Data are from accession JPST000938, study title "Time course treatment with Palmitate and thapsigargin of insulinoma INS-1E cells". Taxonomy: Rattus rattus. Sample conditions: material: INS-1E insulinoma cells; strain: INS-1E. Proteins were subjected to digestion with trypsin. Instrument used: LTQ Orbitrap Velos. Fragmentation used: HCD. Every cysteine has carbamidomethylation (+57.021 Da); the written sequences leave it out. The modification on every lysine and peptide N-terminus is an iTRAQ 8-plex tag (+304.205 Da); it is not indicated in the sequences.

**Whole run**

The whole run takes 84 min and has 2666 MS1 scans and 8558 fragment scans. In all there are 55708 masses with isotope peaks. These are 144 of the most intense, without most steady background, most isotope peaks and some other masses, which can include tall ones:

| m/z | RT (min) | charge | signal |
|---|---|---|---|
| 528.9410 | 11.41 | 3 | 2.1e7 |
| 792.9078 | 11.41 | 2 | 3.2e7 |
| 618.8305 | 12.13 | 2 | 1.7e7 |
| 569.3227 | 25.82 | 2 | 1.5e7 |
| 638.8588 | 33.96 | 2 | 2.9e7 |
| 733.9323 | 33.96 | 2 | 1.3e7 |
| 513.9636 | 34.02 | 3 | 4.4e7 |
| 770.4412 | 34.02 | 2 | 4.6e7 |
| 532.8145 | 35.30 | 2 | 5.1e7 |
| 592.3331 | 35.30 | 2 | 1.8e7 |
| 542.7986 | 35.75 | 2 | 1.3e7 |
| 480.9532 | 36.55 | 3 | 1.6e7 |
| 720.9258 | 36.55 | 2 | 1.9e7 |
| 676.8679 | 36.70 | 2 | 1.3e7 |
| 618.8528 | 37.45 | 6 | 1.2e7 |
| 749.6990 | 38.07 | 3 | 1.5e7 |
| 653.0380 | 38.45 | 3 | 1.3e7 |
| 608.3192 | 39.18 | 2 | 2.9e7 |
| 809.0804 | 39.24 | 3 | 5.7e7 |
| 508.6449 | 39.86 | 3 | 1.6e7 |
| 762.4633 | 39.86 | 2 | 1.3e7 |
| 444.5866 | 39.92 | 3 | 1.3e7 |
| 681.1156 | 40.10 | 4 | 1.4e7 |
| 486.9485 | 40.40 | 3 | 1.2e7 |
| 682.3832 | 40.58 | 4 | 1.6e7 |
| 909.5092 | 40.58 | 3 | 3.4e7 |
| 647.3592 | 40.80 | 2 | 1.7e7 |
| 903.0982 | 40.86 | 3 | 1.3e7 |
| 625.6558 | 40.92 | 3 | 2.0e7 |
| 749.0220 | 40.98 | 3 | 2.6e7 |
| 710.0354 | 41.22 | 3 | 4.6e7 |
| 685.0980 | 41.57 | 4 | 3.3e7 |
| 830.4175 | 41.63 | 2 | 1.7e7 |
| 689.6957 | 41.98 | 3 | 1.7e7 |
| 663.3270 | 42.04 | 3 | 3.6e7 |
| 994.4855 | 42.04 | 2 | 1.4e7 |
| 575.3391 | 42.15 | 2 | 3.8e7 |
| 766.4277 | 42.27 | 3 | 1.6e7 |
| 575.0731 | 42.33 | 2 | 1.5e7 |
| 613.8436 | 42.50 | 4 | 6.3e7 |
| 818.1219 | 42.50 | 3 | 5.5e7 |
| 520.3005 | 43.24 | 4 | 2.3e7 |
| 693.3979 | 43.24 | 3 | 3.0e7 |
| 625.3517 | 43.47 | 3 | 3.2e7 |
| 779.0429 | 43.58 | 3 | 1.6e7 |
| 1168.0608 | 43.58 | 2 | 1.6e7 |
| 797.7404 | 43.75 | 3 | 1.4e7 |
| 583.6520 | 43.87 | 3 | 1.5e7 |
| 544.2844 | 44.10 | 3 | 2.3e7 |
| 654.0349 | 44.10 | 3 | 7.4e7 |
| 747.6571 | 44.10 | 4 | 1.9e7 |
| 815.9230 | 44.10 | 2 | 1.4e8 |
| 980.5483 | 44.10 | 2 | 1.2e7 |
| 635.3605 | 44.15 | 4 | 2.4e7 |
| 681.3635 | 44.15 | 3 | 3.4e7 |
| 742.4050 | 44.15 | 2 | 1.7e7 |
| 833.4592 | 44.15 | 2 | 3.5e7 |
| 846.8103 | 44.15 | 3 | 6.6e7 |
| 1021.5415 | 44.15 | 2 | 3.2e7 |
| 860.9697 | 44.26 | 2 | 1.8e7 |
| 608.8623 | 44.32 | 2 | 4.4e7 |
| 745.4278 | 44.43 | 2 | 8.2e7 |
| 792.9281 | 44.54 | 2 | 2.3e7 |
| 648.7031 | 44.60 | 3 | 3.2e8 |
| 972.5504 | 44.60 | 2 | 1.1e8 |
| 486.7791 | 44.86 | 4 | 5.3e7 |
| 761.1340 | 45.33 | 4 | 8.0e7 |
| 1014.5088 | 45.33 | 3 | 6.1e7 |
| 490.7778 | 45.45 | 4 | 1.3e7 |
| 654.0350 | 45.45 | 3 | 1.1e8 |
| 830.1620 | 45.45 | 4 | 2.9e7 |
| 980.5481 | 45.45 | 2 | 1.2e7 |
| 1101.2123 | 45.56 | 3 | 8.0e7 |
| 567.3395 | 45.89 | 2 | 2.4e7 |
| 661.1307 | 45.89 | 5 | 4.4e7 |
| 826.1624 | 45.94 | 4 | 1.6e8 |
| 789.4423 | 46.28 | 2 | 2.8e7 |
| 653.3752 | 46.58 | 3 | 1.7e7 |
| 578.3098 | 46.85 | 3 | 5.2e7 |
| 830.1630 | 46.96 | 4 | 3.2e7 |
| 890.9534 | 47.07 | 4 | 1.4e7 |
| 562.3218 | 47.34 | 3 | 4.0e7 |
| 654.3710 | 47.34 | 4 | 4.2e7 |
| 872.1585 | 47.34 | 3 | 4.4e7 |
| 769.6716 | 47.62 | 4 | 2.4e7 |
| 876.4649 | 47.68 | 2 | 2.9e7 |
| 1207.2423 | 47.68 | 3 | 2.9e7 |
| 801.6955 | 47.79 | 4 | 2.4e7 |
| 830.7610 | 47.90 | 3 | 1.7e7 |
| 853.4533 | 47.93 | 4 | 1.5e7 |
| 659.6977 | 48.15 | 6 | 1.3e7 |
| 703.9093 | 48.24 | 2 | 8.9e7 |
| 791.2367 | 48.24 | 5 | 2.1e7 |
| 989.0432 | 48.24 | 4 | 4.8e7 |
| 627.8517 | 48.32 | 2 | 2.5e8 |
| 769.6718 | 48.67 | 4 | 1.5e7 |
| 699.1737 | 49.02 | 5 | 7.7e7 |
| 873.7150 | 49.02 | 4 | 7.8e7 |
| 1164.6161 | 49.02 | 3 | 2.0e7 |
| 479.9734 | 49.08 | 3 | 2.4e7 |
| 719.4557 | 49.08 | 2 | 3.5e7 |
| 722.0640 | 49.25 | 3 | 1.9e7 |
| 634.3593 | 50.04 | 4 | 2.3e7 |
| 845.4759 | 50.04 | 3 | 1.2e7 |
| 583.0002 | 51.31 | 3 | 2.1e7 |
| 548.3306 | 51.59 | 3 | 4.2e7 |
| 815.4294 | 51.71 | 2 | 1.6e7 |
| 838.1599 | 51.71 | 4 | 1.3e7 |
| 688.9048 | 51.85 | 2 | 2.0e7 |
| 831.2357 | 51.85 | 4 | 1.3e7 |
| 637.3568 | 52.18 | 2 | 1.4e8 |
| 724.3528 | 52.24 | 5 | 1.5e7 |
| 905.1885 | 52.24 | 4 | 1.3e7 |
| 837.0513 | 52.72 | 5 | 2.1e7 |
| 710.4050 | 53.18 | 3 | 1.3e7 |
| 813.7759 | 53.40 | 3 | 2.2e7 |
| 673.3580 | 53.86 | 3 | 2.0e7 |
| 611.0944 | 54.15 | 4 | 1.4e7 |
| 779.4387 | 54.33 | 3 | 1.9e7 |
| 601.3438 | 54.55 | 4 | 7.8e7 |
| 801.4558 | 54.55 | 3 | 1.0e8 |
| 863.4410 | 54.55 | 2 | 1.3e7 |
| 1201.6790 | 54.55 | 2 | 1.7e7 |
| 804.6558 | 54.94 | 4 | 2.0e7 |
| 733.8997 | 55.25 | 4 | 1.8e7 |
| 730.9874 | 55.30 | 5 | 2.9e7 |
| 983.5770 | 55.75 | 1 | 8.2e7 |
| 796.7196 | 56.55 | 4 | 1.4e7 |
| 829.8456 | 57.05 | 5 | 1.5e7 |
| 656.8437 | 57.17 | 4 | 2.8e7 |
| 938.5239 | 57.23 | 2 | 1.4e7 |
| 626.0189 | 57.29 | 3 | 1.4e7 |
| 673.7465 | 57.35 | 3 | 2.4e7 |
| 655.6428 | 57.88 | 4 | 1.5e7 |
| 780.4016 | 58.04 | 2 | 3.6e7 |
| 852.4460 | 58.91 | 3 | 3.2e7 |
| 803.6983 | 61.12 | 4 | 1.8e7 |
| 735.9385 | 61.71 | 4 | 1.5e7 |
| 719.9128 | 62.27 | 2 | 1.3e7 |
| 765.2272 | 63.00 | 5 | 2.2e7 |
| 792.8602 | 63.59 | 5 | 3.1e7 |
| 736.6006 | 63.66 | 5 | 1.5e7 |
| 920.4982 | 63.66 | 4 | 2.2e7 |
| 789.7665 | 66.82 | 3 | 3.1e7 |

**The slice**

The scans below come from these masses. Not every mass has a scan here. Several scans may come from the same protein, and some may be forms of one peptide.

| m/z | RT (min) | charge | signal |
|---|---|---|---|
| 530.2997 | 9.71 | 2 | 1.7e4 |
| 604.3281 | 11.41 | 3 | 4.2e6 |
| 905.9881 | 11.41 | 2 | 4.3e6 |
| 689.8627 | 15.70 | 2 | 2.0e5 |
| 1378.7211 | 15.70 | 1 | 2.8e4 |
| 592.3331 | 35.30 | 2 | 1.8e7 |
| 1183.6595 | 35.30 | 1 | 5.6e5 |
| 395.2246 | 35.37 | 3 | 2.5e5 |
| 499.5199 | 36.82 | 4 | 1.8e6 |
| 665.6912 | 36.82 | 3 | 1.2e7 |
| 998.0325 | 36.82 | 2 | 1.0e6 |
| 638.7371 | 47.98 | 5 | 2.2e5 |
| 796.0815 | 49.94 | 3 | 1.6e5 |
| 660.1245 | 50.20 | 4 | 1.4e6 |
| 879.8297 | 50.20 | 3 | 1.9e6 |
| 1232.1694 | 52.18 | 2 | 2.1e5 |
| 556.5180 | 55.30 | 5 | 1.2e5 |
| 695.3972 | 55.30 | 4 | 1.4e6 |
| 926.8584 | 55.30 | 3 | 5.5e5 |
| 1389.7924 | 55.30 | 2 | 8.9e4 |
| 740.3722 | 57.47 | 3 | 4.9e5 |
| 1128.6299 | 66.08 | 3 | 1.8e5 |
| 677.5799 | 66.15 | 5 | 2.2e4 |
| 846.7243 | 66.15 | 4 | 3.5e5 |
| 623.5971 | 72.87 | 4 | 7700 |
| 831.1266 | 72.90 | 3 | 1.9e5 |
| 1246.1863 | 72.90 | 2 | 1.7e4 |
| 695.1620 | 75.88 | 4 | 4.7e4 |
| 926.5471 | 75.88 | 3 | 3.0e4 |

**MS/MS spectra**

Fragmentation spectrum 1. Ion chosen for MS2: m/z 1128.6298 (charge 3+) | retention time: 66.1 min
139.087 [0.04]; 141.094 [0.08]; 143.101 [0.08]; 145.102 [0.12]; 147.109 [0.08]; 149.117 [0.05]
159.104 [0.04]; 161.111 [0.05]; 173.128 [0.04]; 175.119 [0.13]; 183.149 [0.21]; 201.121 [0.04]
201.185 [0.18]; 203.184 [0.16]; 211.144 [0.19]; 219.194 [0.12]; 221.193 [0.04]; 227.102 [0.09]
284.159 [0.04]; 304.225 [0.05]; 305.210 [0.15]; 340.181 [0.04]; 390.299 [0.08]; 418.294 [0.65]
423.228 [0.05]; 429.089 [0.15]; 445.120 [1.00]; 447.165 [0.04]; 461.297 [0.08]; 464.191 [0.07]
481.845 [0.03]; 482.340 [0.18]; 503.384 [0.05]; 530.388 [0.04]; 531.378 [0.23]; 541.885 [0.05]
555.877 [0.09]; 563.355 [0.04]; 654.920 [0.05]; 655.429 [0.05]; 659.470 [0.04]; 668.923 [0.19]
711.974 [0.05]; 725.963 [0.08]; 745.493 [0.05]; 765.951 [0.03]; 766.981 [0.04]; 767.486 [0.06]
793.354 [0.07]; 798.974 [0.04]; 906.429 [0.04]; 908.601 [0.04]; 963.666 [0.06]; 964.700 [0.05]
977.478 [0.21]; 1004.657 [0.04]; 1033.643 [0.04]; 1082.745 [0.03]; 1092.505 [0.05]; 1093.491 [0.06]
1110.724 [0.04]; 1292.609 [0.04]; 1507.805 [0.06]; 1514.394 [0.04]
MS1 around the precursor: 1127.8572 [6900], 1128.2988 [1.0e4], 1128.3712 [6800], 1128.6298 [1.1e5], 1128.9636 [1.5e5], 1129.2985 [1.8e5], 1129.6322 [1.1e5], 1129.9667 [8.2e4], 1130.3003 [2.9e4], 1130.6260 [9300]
Peptide call: LIKFPEIM[Oxidation]APLLTSIDAISLECER (confidence 0.99)
From: Mevalonate kinase (Mvk, P17256, Rattus norvegicus)
Labelled peaks:
139.087 [0.04] = n/a; 141.094 [0.08] = n/a; 143.101 [0.08] = n/a; 145.102 [0.12] = n/a; 147.109 [0.08] = n/a; 149.117 [0.05] = n/a
159.104 [0.04] = n/a; 161.111 [0.05] = n/a; 173.128 [0.04] = n/a; 175.119 [0.13] = y1; 183.149 [0.21] = n/a; 201.121 [0.04] = n/a
201.185 [0.18] = n/a; 203.184 [0.16] = n/a; 211.144 [0.19] = n/a; 219.194 [0.12] = n/a; 221.193 [0.04] = n/a; 227.102 [0.09] = n/a
284.159 [0.04] = n/a; 304.225 [0.05] = n/a; 305.210 [0.15] = intact tag; 340.181 [0.04] = int(PEI); 390.299 [0.08] = a1; 418.294 [0.65] = b1
423.228 [0.05] = n/a; 429.089 [0.15] = n/a; 445.120 [1.00] = n/a; 447.165 [0.04] = y3-NH3; 461.297 [0.08] = n/a; 464.191 [0.07] = y3
481.845 [0.03] = n/a; 482.340 [0.18] = b3^2; 503.384 [0.05] = a2; 530.388 [0.04] = n/a; 531.378 [0.23] = b2; 541.885 [0.05] = n/a
555.877 [0.09] = b4^2; 563.355 [0.04] = n/a; 654.920 [0.05] = n/a; 655.429 [0.05] = n/a; 659.470 [0.04] = n/a; 668.923 [0.19] = b6^2
711.974 [0.05] = n/a; 725.963 [0.08] = n/a; 745.493 [0.05] = n/a; 765.951 [0.03] = n/a; 766.981 [0.04] = n/a; 767.486 [0.06] = n/a
793.354 [0.07] = y6; 798.974 [0.04] = b8^2; 906.429 [0.04] = y7; 908.601 [0.04] = n/a; 963.666 [0.06] = b3; 964.700 [0.05] = n/a
977.478 [0.21] = y8; 1004.657 [0.04] = n/a; 1033.643 [0.04] = n/a; 1082.745 [0.03] = a4; 1092.505 [0.05] = y9; 1093.491 [0.06] = y9+i
1110.724 [0.04] = b4; 1292.609 [0.04] = y11; 1507.805 [0.06] = n/a; 1514.394 [0.04] = n/a

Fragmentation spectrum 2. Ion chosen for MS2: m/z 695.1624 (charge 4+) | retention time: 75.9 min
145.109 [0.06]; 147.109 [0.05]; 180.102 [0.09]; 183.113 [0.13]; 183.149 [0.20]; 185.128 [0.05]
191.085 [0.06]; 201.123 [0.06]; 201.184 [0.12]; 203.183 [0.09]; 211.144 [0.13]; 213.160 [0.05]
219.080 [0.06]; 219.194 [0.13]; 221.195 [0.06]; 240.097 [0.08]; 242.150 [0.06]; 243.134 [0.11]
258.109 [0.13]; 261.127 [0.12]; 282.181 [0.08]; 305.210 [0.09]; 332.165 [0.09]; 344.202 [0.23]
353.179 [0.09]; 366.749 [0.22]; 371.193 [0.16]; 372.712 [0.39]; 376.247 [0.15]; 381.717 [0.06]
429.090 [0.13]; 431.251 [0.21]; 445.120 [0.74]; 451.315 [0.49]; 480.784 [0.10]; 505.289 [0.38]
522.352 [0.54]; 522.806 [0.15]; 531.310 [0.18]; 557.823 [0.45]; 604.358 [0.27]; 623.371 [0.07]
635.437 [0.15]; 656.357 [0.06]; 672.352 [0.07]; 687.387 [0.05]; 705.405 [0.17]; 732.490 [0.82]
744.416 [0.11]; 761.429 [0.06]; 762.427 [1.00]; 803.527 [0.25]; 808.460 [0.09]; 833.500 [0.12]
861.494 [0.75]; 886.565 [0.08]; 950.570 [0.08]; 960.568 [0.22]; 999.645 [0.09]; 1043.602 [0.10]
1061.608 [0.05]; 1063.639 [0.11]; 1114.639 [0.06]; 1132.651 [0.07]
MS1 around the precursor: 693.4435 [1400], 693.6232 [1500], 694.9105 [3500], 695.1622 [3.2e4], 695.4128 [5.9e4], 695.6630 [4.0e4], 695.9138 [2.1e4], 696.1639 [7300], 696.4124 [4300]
Peptide call: AEVTGVVTALEQLVLM[Oxidation]APLAK (confidence 0.99)
From: E3 ubiquitin-protein ligase RNF10 (Rnf10, Q5XI59, Rattus norvegicus)
Labelled peaks:
145.109 [0.06] = n/a; 147.109 [0.05] = n/a; 180.102 [0.09] = n/a; 183.113 [0.13] = int(VT-H2O); 183.149 [0.20] = int(PL-CO); 185.128 [0.05] = int(AL)
191.085 [0.06] = int(M[Oxidation]A-CO); 201.123 [0.06] = int(VT); 201.184 [0.12] = n/a; 203.183 [0.09] = n/a; 211.144 [0.13] = int(PL); 213.160 [0.05] = int(LV)
219.080 [0.06] = int(M[Oxidation]A); 219.194 [0.13] = n/a; 221.195 [0.06] = n/a; 240.097 [0.08] = int(EQ-H2O); 242.150 [0.06] = int(QL); 243.134 [0.11] = int(LE)
258.109 [0.13] = int(EQ); 261.127 [0.12] = int(LM[Oxidation]); 282.181 [0.08] = int(APL); 305.210 [0.09] = intact tag; 332.165 [0.09] = int(LM[Oxidation]A); 344.202 [0.23] = n/a
353.179 [0.09] = int(LEQ-H2O); 366.749 [0.22] = y4^2; 371.193 [0.16] = int(LEQ); 372.712 [0.39] = n/a; 376.247 [0.15] = b1; 381.717 [0.06] = n/a
429.090 [0.13] = n/a; 431.251 [0.21] = n/a; 445.120 [0.74] = n/a; 451.315 [0.49] = y1; 480.784 [0.10] = n/a; 505.289 [0.38] = b2
522.352 [0.54] = y2; 522.806 [0.15] = n/a; 531.310 [0.18] = n/a; 557.823 [0.45] = n/a; 604.358 [0.27] = b3; 623.371 [0.07] = n/a
635.437 [0.15] = y3; 656.357 [0.06] = n/a; 672.352 [0.07] = n/a; 687.387 [0.05] = b4-H2O; 705.405 [0.17] = b4; 732.490 [0.82] = y4
744.416 [0.11] = b5-H2O; 761.429 [0.06] = n/a; 762.427 [1.00] = b5; 803.527 [0.25] = y5; 808.460 [0.09] = n/a; 833.500 [0.12] = a6
861.494 [0.75] = b6; 886.565 [0.08] = y6-CH4SO; 950.570 [0.08] = y6; 960.568 [0.22] = b7; 999.645 [0.09] = y7-CH4SO; 1043.602 [0.10] = b8-H2O
1061.608 [0.05] = b8; 1063.639 [0.11] = y7; 1114.639 [0.06] = b9-H2O; 1132.651 [0.07] = b9

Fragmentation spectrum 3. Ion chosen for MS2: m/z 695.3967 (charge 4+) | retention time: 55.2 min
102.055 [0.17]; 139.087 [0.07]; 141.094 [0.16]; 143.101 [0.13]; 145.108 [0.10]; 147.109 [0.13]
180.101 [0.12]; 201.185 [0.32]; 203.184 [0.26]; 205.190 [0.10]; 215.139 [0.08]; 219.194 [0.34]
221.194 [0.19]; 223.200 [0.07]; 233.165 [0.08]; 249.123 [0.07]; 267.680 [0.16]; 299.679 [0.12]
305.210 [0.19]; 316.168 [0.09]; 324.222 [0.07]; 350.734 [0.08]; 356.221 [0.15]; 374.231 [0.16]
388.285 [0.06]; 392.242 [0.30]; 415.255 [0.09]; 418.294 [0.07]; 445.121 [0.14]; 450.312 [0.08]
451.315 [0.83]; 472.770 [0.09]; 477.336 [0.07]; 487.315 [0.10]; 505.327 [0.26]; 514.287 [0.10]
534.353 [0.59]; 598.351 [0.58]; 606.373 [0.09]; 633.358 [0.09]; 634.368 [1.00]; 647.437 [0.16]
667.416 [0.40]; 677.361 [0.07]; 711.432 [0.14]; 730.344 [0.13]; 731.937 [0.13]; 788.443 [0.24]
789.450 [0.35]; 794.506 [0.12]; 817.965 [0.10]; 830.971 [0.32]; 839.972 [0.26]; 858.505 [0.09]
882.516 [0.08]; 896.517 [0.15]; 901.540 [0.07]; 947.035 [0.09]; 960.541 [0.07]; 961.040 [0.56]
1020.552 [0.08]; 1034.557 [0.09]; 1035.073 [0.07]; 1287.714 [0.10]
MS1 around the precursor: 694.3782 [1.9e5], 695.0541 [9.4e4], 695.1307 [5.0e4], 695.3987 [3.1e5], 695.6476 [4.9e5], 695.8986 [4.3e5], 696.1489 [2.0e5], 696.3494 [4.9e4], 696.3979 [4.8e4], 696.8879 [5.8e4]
Peptide call: SIEPGLKEDTLEFLM[Oxidation]K (confidence 0.99)
From: Condensin complex subunit 1 (Ncapd2, A6ILS7, Rattus norvegicus)
Labelled peaks:
102.055 [0.17] = immonium E; 139.087 [0.07] = n/a; 141.094 [0.16] = n/a; 143.101 [0.13] = n/a; 145.108 [0.10] = n/a; 147.109 [0.13] = n/a
180.101 [0.12] = n/a; 201.185 [0.32] = n/a; 203.184 [0.26] = n/a; 205.190 [0.10] = n/a; 215.139 [0.08] = int(TL); 219.194 [0.34] = n/a
221.194 [0.19] = n/a; 223.200 [0.07] = n/a; 233.165 [0.08] = n/a; 249.123 [0.07] = n/a; 267.680 [0.16] = y2-CH4SO^2; 299.679 [0.12] = y2^2
305.210 [0.19] = intact tag; 316.168 [0.09] = n/a; 324.222 [0.07] = y3-CH4SO^2; 350.734 [0.08] = n/a; 356.221 [0.15] = y3^2; 374.231 [0.16] = n/a
388.285 [0.06] = n/a; 392.242 [0.30] = b1; 415.255 [0.09] = n/a; 418.294 [0.07] = n/a; 445.121 [0.14] = n/a; 450.312 [0.08] = n/a
451.315 [0.83] = y1; 472.770 [0.09] = n/a; 477.336 [0.07] = a2; 487.315 [0.10] = b2-H2O; 505.327 [0.26] = b2; 514.287 [0.10] = n/a
534.353 [0.59] = y2-CH4SO; 598.351 [0.58] = y2; 606.373 [0.09] = a3; 633.358 [0.09] = n/a; 634.368 [1.00] = b3; 647.437 [0.16] = y3-CH4SO
667.416 [0.40] = b7^2; 677.361 [0.07] = n/a; 711.432 [0.14] = y3; 730.344 [0.13] = n/a; 731.937 [0.13] = b8^2; 788.443 [0.24] = b5
789.450 [0.35] = b9^2; 794.506 [0.12] = y4-CH4SO; 817.965 [0.10] = n/a; 830.971 [0.32] = b10-H2O^2; 839.972 [0.26] = b10^2; 858.505 [0.09] = y4
882.516 [0.08] = n/a; 896.517 [0.15] = b11^2; 901.540 [0.07] = n/a; 947.035 [0.09] = n/a; 960.541 [0.07] = n/a; 961.040 [0.56] = b12^2
1020.552 [0.08] = n/a; 1034.557 [0.09] = n/a; 1035.073 [0.07] = n/a; 1287.714 [0.10] = n/a

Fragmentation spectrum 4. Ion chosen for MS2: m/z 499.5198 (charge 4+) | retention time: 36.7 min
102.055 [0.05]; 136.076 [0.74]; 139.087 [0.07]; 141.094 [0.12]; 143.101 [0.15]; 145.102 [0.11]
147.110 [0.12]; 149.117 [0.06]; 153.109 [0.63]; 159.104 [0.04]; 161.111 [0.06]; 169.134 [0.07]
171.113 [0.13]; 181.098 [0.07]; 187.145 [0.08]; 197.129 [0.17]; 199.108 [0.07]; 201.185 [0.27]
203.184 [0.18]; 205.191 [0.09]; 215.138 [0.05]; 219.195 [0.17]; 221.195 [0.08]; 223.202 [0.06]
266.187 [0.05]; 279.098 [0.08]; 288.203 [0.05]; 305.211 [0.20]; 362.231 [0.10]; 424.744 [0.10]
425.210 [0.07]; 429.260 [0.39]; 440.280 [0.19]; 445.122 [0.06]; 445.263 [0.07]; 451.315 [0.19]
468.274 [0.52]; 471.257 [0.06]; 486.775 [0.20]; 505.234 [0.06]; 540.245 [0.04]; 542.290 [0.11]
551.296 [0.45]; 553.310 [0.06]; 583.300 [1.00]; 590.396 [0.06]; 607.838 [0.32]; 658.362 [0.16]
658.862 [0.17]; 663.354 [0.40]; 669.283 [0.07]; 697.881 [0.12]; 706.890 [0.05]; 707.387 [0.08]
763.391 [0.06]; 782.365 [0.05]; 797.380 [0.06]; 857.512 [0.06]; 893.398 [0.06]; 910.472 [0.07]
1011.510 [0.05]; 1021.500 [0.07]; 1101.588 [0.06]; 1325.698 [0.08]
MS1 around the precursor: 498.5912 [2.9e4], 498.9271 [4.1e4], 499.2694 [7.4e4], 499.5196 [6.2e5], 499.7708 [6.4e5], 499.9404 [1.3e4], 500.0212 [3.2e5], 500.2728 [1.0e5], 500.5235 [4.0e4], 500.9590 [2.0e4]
Peptide call: YDPTIEDSYRK (confidence 0.99)
From: Ras-related protein Rap-1A (Rap1a, P62836, Rattus norvegicus) (or a close relative)
Labelled peaks:
102.055 [0.05] = immonium E; 136.076 [0.74] = immonium Y; 139.087 [0.07] = n/a; 141.094 [0.12] = n/a; 143.101 [0.15] = n/a; 145.102 [0.11] = n/a
147.110 [0.12] = n/a; 149.117 [0.06] = n/a; 153.109 [0.63] = n/a; 159.104 [0.04] = n/a; 161.111 [0.06] = n/a; 169.134 [0.07] = n/a
171.113 [0.13] = int(PT-CO); 181.098 [0.07] = int(PT-H2O); 187.145 [0.08] = int(TI-CO); 197.129 [0.17] = int(TI-H2O); 199.108 [0.07] = int(PT); 201.185 [0.27] = n/a
203.184 [0.18] = n/a; 205.191 [0.09] = n/a; 215.138 [0.05] = int(TI); 219.195 [0.17] = n/a; 221.195 [0.08] = n/a; 223.202 [0.06] = n/a
266.187 [0.05] = n/a; 279.098 [0.08] = n/a; 288.203 [0.05] = n/a; 305.211 [0.20] = intact tag; 362.231 [0.10] = n/a; 424.744 [0.10] = n/a
425.210 [0.07] = n/a; 429.260 [0.39] = y4^2; 440.280 [0.19] = a1; 445.122 [0.06] = n/a; 445.263 [0.07] = n/a; 451.315 [0.19] = y1
468.274 [0.52] = b1; 471.257 [0.06] = n/a; 486.775 [0.20] = y5^2; 505.234 [0.06] = n/a; 540.245 [0.04] = n/a; 542.290 [0.11] = y6-H2O^2
551.296 [0.45] = y6^2; 553.310 [0.06] = n/a; 583.300 [1.00] = b2; 590.396 [0.06] = y2-NH3; 607.838 [0.32] = y7^2; 658.362 [0.16] = y8^2
658.862 [0.17] = y8^2+i; 663.354 [0.40] = n/a; 669.283 [0.07] = n/a; 697.881 [0.12] = y9-H2O^2; 706.890 [0.05] = y9^2; 707.387 [0.08] = y9^2+i
763.391 [0.06] = b4-H2O; 782.365 [0.05] = n/a; 797.380 [0.06] = n/a; 857.512 [0.06] = y4; 893.398 [0.06] = n/a; 910.472 [0.07] = n/a
1011.510 [0.05] = n/a; 1021.500 [0.07] = n/a; 1101.588 [0.06] = y6; 1325.698 [0.08] = n/a

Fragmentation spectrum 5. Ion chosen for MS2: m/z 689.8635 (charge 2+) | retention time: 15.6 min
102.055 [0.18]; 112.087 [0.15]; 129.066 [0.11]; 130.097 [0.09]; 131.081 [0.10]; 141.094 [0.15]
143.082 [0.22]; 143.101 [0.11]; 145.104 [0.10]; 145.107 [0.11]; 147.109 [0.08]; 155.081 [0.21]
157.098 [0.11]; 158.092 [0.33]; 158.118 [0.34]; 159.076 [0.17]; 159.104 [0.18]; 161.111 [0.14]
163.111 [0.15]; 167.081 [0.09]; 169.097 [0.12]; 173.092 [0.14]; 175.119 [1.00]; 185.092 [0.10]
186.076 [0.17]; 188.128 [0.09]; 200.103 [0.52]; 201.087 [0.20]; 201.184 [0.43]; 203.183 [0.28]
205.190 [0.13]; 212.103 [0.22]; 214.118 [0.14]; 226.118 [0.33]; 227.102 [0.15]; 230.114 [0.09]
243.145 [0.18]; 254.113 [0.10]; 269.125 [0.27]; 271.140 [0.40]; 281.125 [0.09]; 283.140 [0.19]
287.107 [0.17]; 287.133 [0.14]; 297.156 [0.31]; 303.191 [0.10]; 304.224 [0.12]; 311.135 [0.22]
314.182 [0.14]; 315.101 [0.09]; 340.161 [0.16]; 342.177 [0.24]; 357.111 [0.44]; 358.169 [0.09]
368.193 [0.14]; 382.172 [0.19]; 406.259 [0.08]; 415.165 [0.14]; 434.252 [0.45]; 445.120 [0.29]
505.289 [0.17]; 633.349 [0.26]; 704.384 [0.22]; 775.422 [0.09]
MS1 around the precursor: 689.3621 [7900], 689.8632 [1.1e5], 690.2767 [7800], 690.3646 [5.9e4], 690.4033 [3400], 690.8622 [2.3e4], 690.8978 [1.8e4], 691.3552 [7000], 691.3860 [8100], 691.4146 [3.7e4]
Peptide call: EAAGAAAASAER (confidence 0.99)
From: protein acetyllysine N-acetyltransferase (Sirt1, A0A8I6AMW7, Rattus norvegicus)
Labelled peaks:
102.055 [0.18] = immonium E; 112.087 [0.15] = immonium R-NH3; 129.066 [0.11] = n/a; 130.097 [0.09] = n/a; 131.081 [0.10] = n/a; 141.094 [0.15] = n/a
143.082 [0.22] = n/a; 143.101 [0.11] = n/a; 145.104 [0.10] = n/a; 145.107 [0.11] = n/a; 147.109 [0.08] = n/a; 155.081 [0.21] = n/a
157.098 [0.11] = n/a; 158.092 [0.33] = y1-NH3; 158.118 [0.34] = n/a; 159.076 [0.17] = n/a; 159.104 [0.18] = n/a; 161.111 [0.14] = n/a
163.111 [0.15] = n/a; 167.081 [0.09] = n/a; 169.097 [0.12] = n/a; 173.092 [0.14] = n/a; 175.119 [1.00] = y1; 185.092 [0.10] = n/a
186.076 [0.17] = n/a; 188.128 [0.09] = n/a; 200.103 [0.52] = int(AAG); 201.087 [0.20] = n/a; 201.184 [0.43] = n/a; 203.183 [0.28] = n/a
205.190 [0.13] = n/a; 212.103 [0.22] = int(AAS-H2O); 214.118 [0.14] = int(AAA); 226.118 [0.33] = n/a; 227.102 [0.15] = n/a; 230.114 [0.09] = int(AAS)
243.145 [0.18] = n/a; 254.113 [0.10] = n/a; 269.125 [0.27] = n/a; 271.140 [0.40] = int(AAGA); 281.125 [0.09] = n/a; 283.140 [0.19] = n/a
287.107 [0.17] = n/a; 287.133 [0.14] = y2-NH3; 297.156 [0.31] = n/a; 303.191 [0.10] = n/a; 304.224 [0.12] = n/a; 311.135 [0.22] = n/a
314.182 [0.14] = n/a; 315.101 [0.09] = n/a; 340.161 [0.16] = n/a; 342.177 [0.24] = n/a; 357.111 [0.44] = n/a; 358.169 [0.09] = y3-NH3
368.193 [0.14] = n/a; 382.172 [0.19] = n/a; 406.259 [0.08] = a1; 415.165 [0.14] = n/a; 434.252 [0.45] = b1; 445.120 [0.29] = n/a
505.289 [0.17] = b2; 633.349 [0.26] = b4; 704.384 [0.22] = b5; 775.422 [0.09] = b6

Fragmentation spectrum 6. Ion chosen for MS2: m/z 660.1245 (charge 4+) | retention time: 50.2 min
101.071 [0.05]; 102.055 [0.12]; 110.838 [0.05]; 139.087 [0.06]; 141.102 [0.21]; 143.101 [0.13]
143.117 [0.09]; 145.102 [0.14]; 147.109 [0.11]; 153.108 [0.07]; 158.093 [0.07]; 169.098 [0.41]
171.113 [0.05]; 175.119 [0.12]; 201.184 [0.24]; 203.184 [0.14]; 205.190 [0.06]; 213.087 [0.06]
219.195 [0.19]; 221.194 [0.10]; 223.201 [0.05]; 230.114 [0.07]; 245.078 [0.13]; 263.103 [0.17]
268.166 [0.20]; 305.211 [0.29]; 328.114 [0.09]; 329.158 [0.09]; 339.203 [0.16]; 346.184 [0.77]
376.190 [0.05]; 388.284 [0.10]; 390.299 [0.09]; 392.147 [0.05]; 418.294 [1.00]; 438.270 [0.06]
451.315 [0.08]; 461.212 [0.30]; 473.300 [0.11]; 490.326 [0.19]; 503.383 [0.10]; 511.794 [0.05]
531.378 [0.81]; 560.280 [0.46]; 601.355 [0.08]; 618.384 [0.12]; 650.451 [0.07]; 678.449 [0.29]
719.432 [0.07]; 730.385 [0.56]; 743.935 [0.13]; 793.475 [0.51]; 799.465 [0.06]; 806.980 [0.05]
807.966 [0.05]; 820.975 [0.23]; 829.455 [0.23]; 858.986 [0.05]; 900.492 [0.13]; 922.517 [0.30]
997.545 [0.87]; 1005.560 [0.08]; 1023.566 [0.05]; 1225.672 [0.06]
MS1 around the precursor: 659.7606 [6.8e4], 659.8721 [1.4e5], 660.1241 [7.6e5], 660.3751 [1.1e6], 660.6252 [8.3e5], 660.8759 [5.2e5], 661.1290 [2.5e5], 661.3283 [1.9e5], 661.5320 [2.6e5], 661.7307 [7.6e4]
Peptide call: LLFDETQGKPAVAVVDNGR (confidence 0.99)
From: Structural maintenance of chromosomes flexible hinge domain containing 1 (Smchd1, A0A8I6GAU4, Rattus norvegicus)
Labelled peaks:
101.071 [0.05] = immonium Q; 102.055 [0.12] = immonium E; 110.838 [0.05] = n/a; 139.087 [0.06] = n/a; 141.102 [0.21] = int(PA-CO); 143.101 [0.13] = n/a
143.117 [0.09] = int(AV-CO); 145.102 [0.14] = n/a; 147.109 [0.11] = n/a; 153.108 [0.07] = n/a; 158.093 [0.07] = y1-NH3; 169.098 [0.41] = int(PA)
171.113 [0.05] = int(AV); 175.119 [0.12] = y1; 201.184 [0.24] = n/a; 203.184 [0.14] = n/a; 205.190 [0.06] = n/a; 213.087 [0.06] = n/a
219.195 [0.19] = n/a; 221.194 [0.10] = n/a; 223.201 [0.05] = n/a; 230.114 [0.07] = int(TQ); 245.078 [0.13] = int(DE); 263.103 [0.17] = int(FD)
268.166 [0.20] = int(PAV); 305.211 [0.29] = intact tag; 328.114 [0.09] = n/a; 329.158 [0.09] = y3-NH3; 339.203 [0.16] = int(PAVA); 346.184 [0.77] = y3
376.190 [0.05] = int(LFD); 388.284 [0.10] = n/a; 390.299 [0.09] = a1; 392.147 [0.05] = int(FDE); 418.294 [1.00] = b1; 438.270 [0.06] = int(PAVAV)
451.315 [0.08] = n/a; 461.212 [0.30] = y4; 473.300 [0.11] = n/a; 490.326 [0.19] = int(GK); 503.383 [0.10] = a2; 511.794 [0.05] = n/a
531.378 [0.81] = b2; 560.280 [0.46] = y5; 601.355 [0.08] = n/a; 618.384 [0.12] = int(QGK); 650.451 [0.07] = a3; 678.449 [0.29] = b3
719.432 [0.07] = int(TQGK); 730.385 [0.56] = y7; 743.935 [0.13] = y12^2; 793.475 [0.51] = b4; 799.465 [0.06] = n/a; 806.980 [0.05] = n/a
807.966 [0.05] = y13^2; 820.975 [0.23] = b9^2; 829.455 [0.23] = y8; 858.986 [0.05] = n/a; 900.492 [0.13] = y9; 922.517 [0.30] = b5
997.545 [0.87] = y10; 1005.560 [0.08] = b6-H2O; 1023.566 [0.05] = b6; 1225.672 [0.06] = n/a

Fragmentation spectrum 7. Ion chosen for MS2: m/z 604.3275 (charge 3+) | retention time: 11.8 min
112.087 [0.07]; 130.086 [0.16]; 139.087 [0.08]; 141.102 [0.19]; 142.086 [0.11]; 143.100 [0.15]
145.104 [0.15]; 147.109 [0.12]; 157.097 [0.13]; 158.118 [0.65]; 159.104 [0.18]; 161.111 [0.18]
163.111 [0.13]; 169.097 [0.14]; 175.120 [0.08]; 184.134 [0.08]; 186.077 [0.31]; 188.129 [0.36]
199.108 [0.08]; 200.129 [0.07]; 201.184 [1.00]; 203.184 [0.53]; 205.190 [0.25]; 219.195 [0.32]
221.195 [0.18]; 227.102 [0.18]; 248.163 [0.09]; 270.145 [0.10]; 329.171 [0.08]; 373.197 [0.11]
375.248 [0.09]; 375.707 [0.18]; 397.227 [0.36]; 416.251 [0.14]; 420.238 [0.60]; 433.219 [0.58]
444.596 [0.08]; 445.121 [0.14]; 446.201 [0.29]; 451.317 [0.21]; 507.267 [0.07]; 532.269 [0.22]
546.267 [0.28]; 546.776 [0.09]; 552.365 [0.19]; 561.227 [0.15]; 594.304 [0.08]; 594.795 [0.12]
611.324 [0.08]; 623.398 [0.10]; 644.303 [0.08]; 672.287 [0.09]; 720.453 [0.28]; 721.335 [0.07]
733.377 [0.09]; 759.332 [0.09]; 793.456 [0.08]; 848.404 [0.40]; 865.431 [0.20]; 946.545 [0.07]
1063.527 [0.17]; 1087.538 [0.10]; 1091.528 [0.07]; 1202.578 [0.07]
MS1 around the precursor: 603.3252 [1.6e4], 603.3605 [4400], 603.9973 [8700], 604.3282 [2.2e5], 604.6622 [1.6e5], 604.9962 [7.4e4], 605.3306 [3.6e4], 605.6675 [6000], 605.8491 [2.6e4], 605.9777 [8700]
Peptide call: DSSRDPEPATK (confidence 0.99)
From: ADP-ribosylation factor GTPase-activating protein 3 (Arfgap3, Q4KLN7, Rattus norvegicus)
Labelled peaks:
112.087 [0.07] = immonium R-NH3; 130.086 [0.16] = n/a; 139.087 [0.08] = n/a; 141.102 [0.19] = n/a; 142.086 [0.11] = n/a; 143.100 [0.15] = n/a
145.104 [0.15] = n/a; 147.109 [0.12] = n/a; 157.097 [0.13] = n/a; 158.118 [0.65] = n/a; 159.104 [0.18] = n/a; 161.111 [0.18] = n/a
163.111 [0.13] = n/a; 169.097 [0.14] = n/a; 175.120 [0.08] = n/a; 184.134 [0.08] = n/a; 186.077 [0.31] = n/a; 188.129 [0.36] = n/a
199.108 [0.08] = n/a; 200.129 [0.07] = n/a; 201.184 [1.00] = n/a; 203.184 [0.53] = n/a; 205.190 [0.25] = n/a; 219.195 [0.32] = n/a
221.195 [0.18] = n/a; 227.102 [0.18] = n/a; 248.163 [0.09] = n/a; 270.145 [0.10] = int(PAT); 329.171 [0.08] = n/a; 373.197 [0.11] = n/a
375.248 [0.09] = n/a; 375.707 [0.18] = b4^2; 397.227 [0.36] = n/a; 416.251 [0.14] = y5-H2O^2; 420.238 [0.60] = b1; 433.219 [0.58] = b5^2
444.596 [0.08] = n/a; 445.121 [0.14] = n/a; 446.201 [0.29] = int(SSRD); 451.317 [0.21] = y1; 507.267 [0.07] = b2; 532.269 [0.22] = n/a
546.267 [0.28] = b7^2; 546.776 [0.09] = b7^2+i; 552.365 [0.19] = y2; 561.227 [0.15] = n/a; 594.304 [0.08] = b3; 594.795 [0.12] = b8^2
611.324 [0.08] = n/a; 623.398 [0.10] = y3; 644.303 [0.08] = n/a; 672.287 [0.09] = n/a; 720.453 [0.28] = y4; 721.335 [0.07] = n/a
733.377 [0.09] = b4-NH3; 759.332 [0.09] = n/a; 793.456 [0.08] = n/a; 848.404 [0.40] = b5-NH3; 865.431 [0.20] = b5; 946.545 [0.07] = y6
1063.527 [0.17] = a7; 1087.538 [0.10] = n/a; 1091.528 [0.07] = b7; 1202.578 [0.07] = n/a

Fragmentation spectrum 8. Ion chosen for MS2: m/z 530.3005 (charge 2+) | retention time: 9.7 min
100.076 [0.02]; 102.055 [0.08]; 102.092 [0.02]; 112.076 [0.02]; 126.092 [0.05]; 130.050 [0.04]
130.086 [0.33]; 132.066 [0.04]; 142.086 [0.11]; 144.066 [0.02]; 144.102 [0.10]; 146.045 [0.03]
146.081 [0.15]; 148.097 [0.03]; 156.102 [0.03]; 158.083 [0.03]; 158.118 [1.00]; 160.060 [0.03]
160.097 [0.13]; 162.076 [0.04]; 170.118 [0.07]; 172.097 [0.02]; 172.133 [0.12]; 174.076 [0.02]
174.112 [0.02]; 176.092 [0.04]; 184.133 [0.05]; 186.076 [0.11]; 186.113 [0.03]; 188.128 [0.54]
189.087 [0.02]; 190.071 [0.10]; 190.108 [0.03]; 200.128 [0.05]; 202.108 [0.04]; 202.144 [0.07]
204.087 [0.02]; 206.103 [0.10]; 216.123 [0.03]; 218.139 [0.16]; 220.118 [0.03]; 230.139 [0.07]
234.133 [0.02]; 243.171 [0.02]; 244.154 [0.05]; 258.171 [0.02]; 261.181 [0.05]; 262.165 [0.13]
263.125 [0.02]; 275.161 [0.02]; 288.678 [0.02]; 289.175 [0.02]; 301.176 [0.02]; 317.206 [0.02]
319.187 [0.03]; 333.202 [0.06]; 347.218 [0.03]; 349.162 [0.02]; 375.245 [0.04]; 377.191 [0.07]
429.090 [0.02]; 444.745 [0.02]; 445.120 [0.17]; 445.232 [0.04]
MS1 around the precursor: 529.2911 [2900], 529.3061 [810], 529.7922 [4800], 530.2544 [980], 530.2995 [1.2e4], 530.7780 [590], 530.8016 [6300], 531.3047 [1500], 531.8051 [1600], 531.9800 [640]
Peptide call: no reliable match

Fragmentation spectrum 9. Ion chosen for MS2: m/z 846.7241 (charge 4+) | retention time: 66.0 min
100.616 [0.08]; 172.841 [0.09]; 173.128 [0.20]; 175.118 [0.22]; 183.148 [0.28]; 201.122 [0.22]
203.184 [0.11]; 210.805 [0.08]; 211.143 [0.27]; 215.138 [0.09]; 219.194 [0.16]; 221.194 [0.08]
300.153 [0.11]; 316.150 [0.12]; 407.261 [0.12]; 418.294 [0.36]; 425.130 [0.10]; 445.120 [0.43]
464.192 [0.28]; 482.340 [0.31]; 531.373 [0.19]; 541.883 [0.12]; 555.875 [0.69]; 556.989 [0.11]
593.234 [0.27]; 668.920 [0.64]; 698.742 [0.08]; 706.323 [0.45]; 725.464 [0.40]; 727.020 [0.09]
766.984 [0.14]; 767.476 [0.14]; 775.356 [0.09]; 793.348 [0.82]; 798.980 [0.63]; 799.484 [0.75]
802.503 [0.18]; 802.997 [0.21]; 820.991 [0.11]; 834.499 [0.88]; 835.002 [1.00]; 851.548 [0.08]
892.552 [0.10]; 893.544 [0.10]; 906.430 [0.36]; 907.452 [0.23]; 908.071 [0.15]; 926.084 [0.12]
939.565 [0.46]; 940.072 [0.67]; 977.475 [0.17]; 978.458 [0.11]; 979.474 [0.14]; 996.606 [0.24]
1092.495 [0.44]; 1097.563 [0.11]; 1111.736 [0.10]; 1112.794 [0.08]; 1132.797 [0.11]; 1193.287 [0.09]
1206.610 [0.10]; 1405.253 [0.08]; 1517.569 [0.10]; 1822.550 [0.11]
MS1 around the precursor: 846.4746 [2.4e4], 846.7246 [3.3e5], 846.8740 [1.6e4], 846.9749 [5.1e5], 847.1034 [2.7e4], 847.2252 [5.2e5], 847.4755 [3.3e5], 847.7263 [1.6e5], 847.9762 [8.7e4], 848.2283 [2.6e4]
Same neutral mass as scan 1, at another charge and at about the same time. Recurring here: scan 1's b6^2, b8^2, y1, y3, y6, y7, y8 and y9.
Peptide call: LIKFPEIM[Oxidation]APLLTSIDAISLECER (confidence 0.99)
From: Mevalonate kinase (Mvk, P17256, Rattus norvegicus)
Labelled peaks:
100.616 [0.08] = n/a; 172.841 [0.09] = n/a; 173.128 [0.20] = int(SI-CO); 175.118 [0.22] = y1; 183.148 [0.28] = int(PL-CO); 201.122 [0.22] = int(SI)
203.184 [0.11] = n/a; 210.805 [0.08] = n/a; 211.143 [0.27] = int(PL); 215.138 [0.09] = int(LT); 219.194 [0.16] = n/a; 221.194 [0.08] = n/a
300.153 [0.11] = int(IDA); 316.150 [0.12] = int(SID); 407.261 [0.12] = n/a; 418.294 [0.36] = b1; 425.130 [0.10] = n/a; 445.120 [0.43] = n/a
464.192 [0.28] = y3; 482.340 [0.31] = b3^2; 531.373 [0.19] = b2; 541.883 [0.12] = n/a; 555.875 [0.69] = b4^2; 556.989 [0.11] = n/a
593.234 [0.27] = y4; 668.920 [0.64] = b6^2; 698.742 [0.08] = n/a; 706.323 [0.45] = y5; 725.464 [0.40] = b7^2; 727.020 [0.09] = n/a
766.984 [0.14] = n/a; 767.476 [0.14] = n/a; 775.356 [0.09] = n/a; 793.348 [0.82] = y6; 798.980 [0.63] = b8^2; 799.484 [0.75] = b8^2+i
802.503 [0.18] = n/a; 802.997 [0.21] = n/a; 820.991 [0.11] = n/a; 834.499 [0.88] = b9^2; 835.002 [1.00] = b9^2+i; 851.548 [0.08] = n/a
892.552 [0.10] = n/a; 893.544 [0.10] = n/a; 906.430 [0.36] = y7; 907.452 [0.23] = n/a; 908.071 [0.15] = n/a; 926.084 [0.12] = n/a
939.565 [0.46] = b11^2; 940.072 [0.67] = b11^2+i; 977.475 [0.17] = y8; 978.458 [0.11] = n/a; 979.474 [0.14] = n/a; 996.606 [0.24] = n/a
1092.495 [0.44] = y9; 1097.563 [0.11] = n/a; 1111.736 [0.10] = n/a; 1112.794 [0.08] = n/a; 1132.797 [0.11] = n/a; 1193.287 [0.09] = n/a
1206.610 [0.10] = n/a; 1405.253 [0.08] = n/a; 1517.569 [0.10] = n/a; 1822.550 [0.11] = n/a

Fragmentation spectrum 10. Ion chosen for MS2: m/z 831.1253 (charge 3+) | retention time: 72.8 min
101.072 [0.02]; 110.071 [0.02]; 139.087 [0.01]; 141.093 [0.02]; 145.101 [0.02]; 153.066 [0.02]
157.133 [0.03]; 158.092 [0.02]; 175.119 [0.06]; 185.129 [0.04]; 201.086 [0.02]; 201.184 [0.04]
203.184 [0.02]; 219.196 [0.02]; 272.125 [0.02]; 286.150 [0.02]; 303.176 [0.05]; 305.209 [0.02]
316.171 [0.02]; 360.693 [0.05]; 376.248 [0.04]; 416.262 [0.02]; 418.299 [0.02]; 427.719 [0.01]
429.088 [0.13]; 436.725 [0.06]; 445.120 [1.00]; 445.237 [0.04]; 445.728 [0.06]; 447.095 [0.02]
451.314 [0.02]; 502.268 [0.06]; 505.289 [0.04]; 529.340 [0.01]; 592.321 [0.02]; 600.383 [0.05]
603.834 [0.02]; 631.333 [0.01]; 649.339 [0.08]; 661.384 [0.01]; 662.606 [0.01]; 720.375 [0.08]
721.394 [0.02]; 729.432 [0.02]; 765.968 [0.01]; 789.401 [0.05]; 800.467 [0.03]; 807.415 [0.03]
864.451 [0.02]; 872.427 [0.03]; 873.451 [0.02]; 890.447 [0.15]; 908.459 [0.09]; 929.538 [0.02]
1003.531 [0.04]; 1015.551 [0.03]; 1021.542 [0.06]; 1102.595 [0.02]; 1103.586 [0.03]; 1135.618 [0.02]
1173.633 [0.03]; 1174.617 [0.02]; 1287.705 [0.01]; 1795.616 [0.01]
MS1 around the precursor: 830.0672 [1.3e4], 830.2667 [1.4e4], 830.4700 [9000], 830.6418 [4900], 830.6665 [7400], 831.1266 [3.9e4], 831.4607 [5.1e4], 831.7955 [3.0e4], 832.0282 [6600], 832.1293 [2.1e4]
Peptide call: AESGASTILALASSQAEALLGAR (confidence 0.99)
From: Armadillo repeat containing, X-linked 4 (Armcx4, A0A8I5ZMH4, Rattus norvegicus)
Labelled peaks:
101.072 [0.02] = immonium Q; 110.071 [0.02] = n/a; 139.087 [0.01] = n/a; 141.093 [0.02] = n/a; 145.101 [0.02] = n/a; 153.066 [0.02] = n/a
157.133 [0.03] = n/a; 158.092 [0.02] = y1-NH3; 175.119 [0.06] = y1; 185.129 [0.04] = n/a; 201.086 [0.02] = n/a; 201.184 [0.04] = n/a
203.184 [0.02] = n/a; 219.196 [0.02] = n/a; 272.125 [0.02] = int(AEA); 286.150 [0.02] = y3-NH3; 303.176 [0.05] = y3; 305.209 [0.02] = intact tag
316.171 [0.02] = n/a; 360.693 [0.05] = n/a; 376.248 [0.04] = b1; 416.262 [0.02] = y4; 418.299 [0.02] = n/a; 427.719 [0.01] = n/a
429.088 [0.13] = n/a; 436.725 [0.06] = n/a; 445.120 [1.00] = n/a; 445.237 [0.04] = n/a; 445.728 [0.06] = n/a; 447.095 [0.02] = n/a
451.314 [0.02] = n/a; 502.268 [0.06] = n/a; 505.289 [0.04] = b2; 529.340 [0.01] = y5; 592.321 [0.02] = b3; 600.383 [0.05] = y6
603.834 [0.02] = n/a; 631.333 [0.01] = b4-H2O; 649.339 [0.08] = b4; 661.384 [0.01] = n/a; 662.606 [0.01] = n/a; 720.375 [0.08] = b5
721.394 [0.02] = n/a; 729.432 [0.02] = y7; 765.968 [0.01] = n/a; 789.401 [0.05] = b6-H2O; 800.467 [0.03] = y8; 807.415 [0.03] = b6
864.451 [0.02] = n/a; 872.427 [0.03] = n/a; 873.451 [0.02] = n/a; 890.447 [0.15] = b7-H2O; 908.459 [0.09] = b7; 929.538 [0.02] = n/a
1003.531 [0.04] = b8-H2O; 1015.551 [0.03] = y10; 1021.542 [0.06] = b8; 1102.595 [0.02] = y11; 1103.586 [0.03] = y11+i; 1135.618 [0.02] = n/a
1173.633 [0.03] = y12; 1174.617 [0.02] = y12+i; 1287.705 [0.01] = n/a; 1795.616 [0.01] = n/a

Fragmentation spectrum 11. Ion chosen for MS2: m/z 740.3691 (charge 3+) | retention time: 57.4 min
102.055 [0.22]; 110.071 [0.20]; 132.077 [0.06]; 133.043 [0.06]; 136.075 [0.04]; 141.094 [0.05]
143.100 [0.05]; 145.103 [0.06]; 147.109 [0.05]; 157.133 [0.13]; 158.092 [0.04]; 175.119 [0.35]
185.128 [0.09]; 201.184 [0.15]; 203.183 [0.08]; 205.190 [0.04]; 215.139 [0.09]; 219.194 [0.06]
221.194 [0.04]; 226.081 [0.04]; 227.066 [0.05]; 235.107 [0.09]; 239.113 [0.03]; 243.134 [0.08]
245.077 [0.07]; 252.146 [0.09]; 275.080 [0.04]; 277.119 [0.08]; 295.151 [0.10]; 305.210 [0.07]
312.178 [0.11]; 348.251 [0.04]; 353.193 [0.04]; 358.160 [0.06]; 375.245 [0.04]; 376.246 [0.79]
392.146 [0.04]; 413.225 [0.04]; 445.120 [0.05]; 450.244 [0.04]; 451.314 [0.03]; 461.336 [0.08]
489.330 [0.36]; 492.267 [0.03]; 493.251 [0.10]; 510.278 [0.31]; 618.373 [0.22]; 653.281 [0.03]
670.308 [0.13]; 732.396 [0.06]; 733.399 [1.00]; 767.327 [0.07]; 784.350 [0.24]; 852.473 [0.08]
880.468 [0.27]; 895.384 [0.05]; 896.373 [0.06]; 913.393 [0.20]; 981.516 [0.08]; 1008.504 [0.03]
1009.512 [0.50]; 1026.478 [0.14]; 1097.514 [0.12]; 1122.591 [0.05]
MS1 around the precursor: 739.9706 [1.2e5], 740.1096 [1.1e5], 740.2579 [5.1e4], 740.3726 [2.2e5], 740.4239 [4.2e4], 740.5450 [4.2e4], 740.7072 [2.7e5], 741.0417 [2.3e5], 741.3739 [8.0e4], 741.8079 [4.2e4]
Peptide call: AIEDFELALENCPTHR (confidence 0.99)
From: Tetratricopeptide repeat domain 14 (Predicted), isoform CRA_c (Ttc14, A6IHS1, Rattus norvegicus)
Labelled peaks:
102.055 [0.22] = immonium E; 110.071 [0.20] = immonium H; 132.077 [0.06] = n/a; 133.043 [0.06] = immonium C(cam); 136.075 [0.04] = n/a; 141.094 [0.05] = n/a
143.100 [0.05] = n/a; 145.103 [0.06] = n/a; 147.109 [0.05] = n/a; 157.133 [0.13] = int(LA-CO); 158.092 [0.04] = y1-NH3; 175.119 [0.35] = y1
185.128 [0.09] = int(LA); 201.184 [0.15] = n/a; 203.183 [0.08] = n/a; 205.190 [0.04] = n/a; 215.139 [0.09] = int(IE-CO); 219.194 [0.06] = n/a
221.194 [0.04] = n/a; 226.081 [0.04] = n/a; 227.066 [0.05] = int(ED-H2O); 235.107 [0.09] = n/a; 239.113 [0.03] = int(TH); 243.134 [0.08] = int(IE)
245.077 [0.07] = int(ED); 252.146 [0.09] = n/a; 275.080 [0.04] = int(NC); 277.119 [0.08] = int(FE); 295.151 [0.10] = y2-NH3; 305.210 [0.07] = intact tag
312.178 [0.11] = y2; 348.251 [0.04] = a1; 353.193 [0.04] = n/a; 358.160 [0.06] = int(IED); 375.245 [0.04] = n/a; 376.246 [0.79] = b1
392.146 [0.04] = int(EDF); 413.225 [0.04] = y3; 445.120 [0.05] = n/a; 450.244 [0.04] = n/a; 451.314 [0.03] = n/a; 461.336 [0.08] = a2
489.330 [0.36] = b2; 492.267 [0.03] = y4-H2O; 493.251 [0.10] = y4-NH3; 510.278 [0.31] = y4; 618.373 [0.22] = b3; 653.281 [0.03] = y5-NH3
670.308 [0.13] = y5; 732.396 [0.06] = n/a; 733.399 [1.00] = b4; 767.327 [0.07] = y6-NH3; 784.350 [0.24] = y6; 852.473 [0.08] = a5
880.468 [0.27] = b5; 895.384 [0.05] = y7-H2O; 896.373 [0.06] = y7-NH3; 913.393 [0.20] = y7; 981.516 [0.08] = a6; 1008.504 [0.03] = n/a
1009.512 [0.50] = b6; 1026.478 [0.14] = y8; 1097.514 [0.12] = y9; 1122.591 [0.05] = b7

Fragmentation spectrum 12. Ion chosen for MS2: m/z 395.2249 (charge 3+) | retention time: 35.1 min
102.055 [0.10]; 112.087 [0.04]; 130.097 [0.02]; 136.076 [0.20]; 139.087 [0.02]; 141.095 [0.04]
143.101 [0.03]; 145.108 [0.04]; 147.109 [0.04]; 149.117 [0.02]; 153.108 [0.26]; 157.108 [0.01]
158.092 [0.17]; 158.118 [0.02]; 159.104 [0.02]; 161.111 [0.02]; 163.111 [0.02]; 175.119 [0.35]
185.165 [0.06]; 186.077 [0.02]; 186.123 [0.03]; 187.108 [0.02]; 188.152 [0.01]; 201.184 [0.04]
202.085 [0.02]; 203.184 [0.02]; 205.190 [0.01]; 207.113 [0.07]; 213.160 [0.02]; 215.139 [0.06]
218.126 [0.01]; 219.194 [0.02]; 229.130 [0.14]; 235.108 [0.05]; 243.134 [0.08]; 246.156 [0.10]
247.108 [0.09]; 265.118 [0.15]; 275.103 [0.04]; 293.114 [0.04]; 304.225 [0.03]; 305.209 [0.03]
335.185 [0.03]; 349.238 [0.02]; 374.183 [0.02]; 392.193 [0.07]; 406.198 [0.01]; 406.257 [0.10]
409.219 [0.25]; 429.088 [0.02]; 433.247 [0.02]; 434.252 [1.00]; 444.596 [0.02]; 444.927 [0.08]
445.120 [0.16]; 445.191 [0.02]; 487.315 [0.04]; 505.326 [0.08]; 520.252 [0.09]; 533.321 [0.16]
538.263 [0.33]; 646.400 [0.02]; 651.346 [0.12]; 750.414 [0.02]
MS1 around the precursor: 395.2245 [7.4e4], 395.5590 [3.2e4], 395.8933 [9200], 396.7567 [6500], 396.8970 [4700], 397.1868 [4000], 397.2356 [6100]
Peptide call: EVIEYAR (confidence 0.99)
From: Beta-hexosaminidase subunit alpha (Hexa, Q641X3, Rattus norvegicus)
Labelled peaks:
102.055 [0.10] = immonium E; 112.087 [0.04] = immonium R-NH3; 130.097 [0.02] = n/a; 136.076 [0.20] = immonium Y; 139.087 [0.02] = n/a; 141.095 [0.04] = n/a
143.101 [0.03] = n/a; 145.108 [0.04] = n/a; 147.109 [0.04] = n/a; 149.117 [0.02] = n/a; 153.108 [0.26] = n/a; 157.108 [0.01] = y1-H2O
158.092 [0.17] = y1-NH3; 158.118 [0.02] = n/a; 159.104 [0.02] = n/a; 161.111 [0.02] = n/a; 163.111 [0.02] = n/a; 175.119 [0.35] = y1
185.165 [0.06] = int(VI-CO); 186.077 [0.02] = n/a; 186.123 [0.03] = n/a; 187.108 [0.02] = n/a; 188.152 [0.01] = n/a; 201.184 [0.04] = n/a
202.085 [0.02] = n/a; 203.184 [0.02] = n/a; 205.190 [0.01] = n/a; 207.113 [0.07] = int(YA-CO); 213.160 [0.02] = int(VI); 215.139 [0.06] = int(IE-CO)
218.126 [0.01] = n/a; 219.194 [0.02] = n/a; 229.130 [0.14] = y2-NH3; 235.108 [0.05] = int(YA); 243.134 [0.08] = int(IE); 246.156 [0.10] = y2
247.108 [0.09] = n/a; 265.118 [0.15] = int(EY-CO); 275.103 [0.04] = int(EY-H2O); 293.114 [0.04] = int(EY); 304.225 [0.03] = n/a; 305.209 [0.03] = intact tag
335.185 [0.03] = n/a; 349.238 [0.02] = n/a; 374.183 [0.02] = n/a; 392.193 [0.07] = y3-NH3; 406.198 [0.01] = int(IEY); 406.257 [0.10] = a1
409.219 [0.25] = y3; 429.088 [0.02] = n/a; 433.247 [0.02] = n/a; 434.252 [1.00] = b1; 444.596 [0.02] = n/a; 444.927 [0.08] = n/a
445.120 [0.16] = n/a; 445.191 [0.02] = n/a; 487.315 [0.04] = n/a; 505.326 [0.08] = a2; 520.252 [0.09] = y4-H2O; 533.321 [0.16] = b2
538.263 [0.33] = y4; 646.400 [0.02] = n/a; 651.346 [0.12] = y5; 750.414 [0.02] = y6

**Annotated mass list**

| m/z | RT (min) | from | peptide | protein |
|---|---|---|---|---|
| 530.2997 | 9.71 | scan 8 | unlabelled | - |
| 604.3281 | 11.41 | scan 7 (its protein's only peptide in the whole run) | DSSRDPEPATK | Arfgap3 (rests on one peptide) |
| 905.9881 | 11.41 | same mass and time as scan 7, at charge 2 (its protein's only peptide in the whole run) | DSSRDPEPATK | Arfgap3 (rests on one peptide) |
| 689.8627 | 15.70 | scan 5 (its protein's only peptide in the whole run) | EAAGAAAASAER | Sirt1 (rests on one peptide) |
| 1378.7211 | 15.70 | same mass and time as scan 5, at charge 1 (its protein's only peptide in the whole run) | EAAGAAAASAER | Sirt1 (rests on one peptide) |
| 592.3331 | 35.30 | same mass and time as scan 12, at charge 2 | EVIEYAR | Hexa |
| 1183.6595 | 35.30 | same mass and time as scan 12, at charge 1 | EVIEYAR | Hexa |
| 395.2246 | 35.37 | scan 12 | EVIEYAR | Hexa |
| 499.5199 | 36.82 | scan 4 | YDPTIEDSYRK | Rap1a (or a close relative) |
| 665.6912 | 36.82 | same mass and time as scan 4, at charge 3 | YDPTIEDSYRK | Rap1a (or a close relative) |
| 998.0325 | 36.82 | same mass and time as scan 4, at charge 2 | YDPTIEDSYRK | Rap1a (or a close relative) |
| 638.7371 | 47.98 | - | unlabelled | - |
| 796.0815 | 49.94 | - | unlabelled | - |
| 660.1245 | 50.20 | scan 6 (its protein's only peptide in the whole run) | LLFDETQGKPAVAVVDNGR | Smchd1 (rests on one peptide) |
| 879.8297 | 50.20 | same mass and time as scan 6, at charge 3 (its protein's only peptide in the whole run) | LLFDETQGKPAVAVVDNGR | Smchd1 (rests on one peptide) |
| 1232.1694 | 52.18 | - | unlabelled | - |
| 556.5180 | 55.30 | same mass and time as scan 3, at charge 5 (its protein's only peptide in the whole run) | SIEPGLKEDTLEFLM[Oxidation]K | Ncapd2 (rests on one peptide) |
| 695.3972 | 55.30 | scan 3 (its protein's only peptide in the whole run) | SIEPGLKEDTLEFLM[Oxidation]K | Ncapd2 (rests on one peptide) |
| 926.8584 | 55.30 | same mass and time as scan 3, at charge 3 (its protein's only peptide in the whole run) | SIEPGLKEDTLEFLM[Oxidation]K | Ncapd2 (rests on one peptide) |
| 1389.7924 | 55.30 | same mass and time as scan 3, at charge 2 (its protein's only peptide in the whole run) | SIEPGLKEDTLEFLM[Oxidation]K | Ncapd2 (rests on one peptide) |
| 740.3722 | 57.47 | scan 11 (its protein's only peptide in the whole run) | AIEDFELALENCPTHR | Ttc14 (rests on one peptide) |
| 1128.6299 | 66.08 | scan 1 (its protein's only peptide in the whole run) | LIKFPEIM[Oxidation]APLLTSIDAISLECER | Mvk (rests on one peptide) |
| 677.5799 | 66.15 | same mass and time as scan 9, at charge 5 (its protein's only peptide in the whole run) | LIKFPEIM[Oxidation]APLLTSIDAISLECER | Mvk (rests on one peptide) |
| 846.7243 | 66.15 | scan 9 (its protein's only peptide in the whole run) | LIKFPEIM[Oxidation]APLLTSIDAISLECER | Mvk (rests on one peptide) |
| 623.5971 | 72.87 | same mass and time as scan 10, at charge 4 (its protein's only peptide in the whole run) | AESGASTILALASSQAEALLGAR | Armcx4 (rests on one peptide) |
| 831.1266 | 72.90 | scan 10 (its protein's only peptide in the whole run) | AESGASTILALASSQAEALLGAR | Armcx4 (rests on one peptide) |
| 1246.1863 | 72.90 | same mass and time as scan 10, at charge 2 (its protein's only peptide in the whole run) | AESGASTILALASSQAEALLGAR | Armcx4 (rests on one peptide) |
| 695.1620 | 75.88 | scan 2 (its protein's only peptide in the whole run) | AEVTGVVTALEQLVLM[Oxidation]APLAK | Rnf10 (rests on one peptide) |
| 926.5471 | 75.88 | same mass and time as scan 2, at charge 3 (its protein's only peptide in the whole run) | AEVTGVVTALEQLVLM[Oxidation]APLAK | Rnf10 (rests on one peptide) |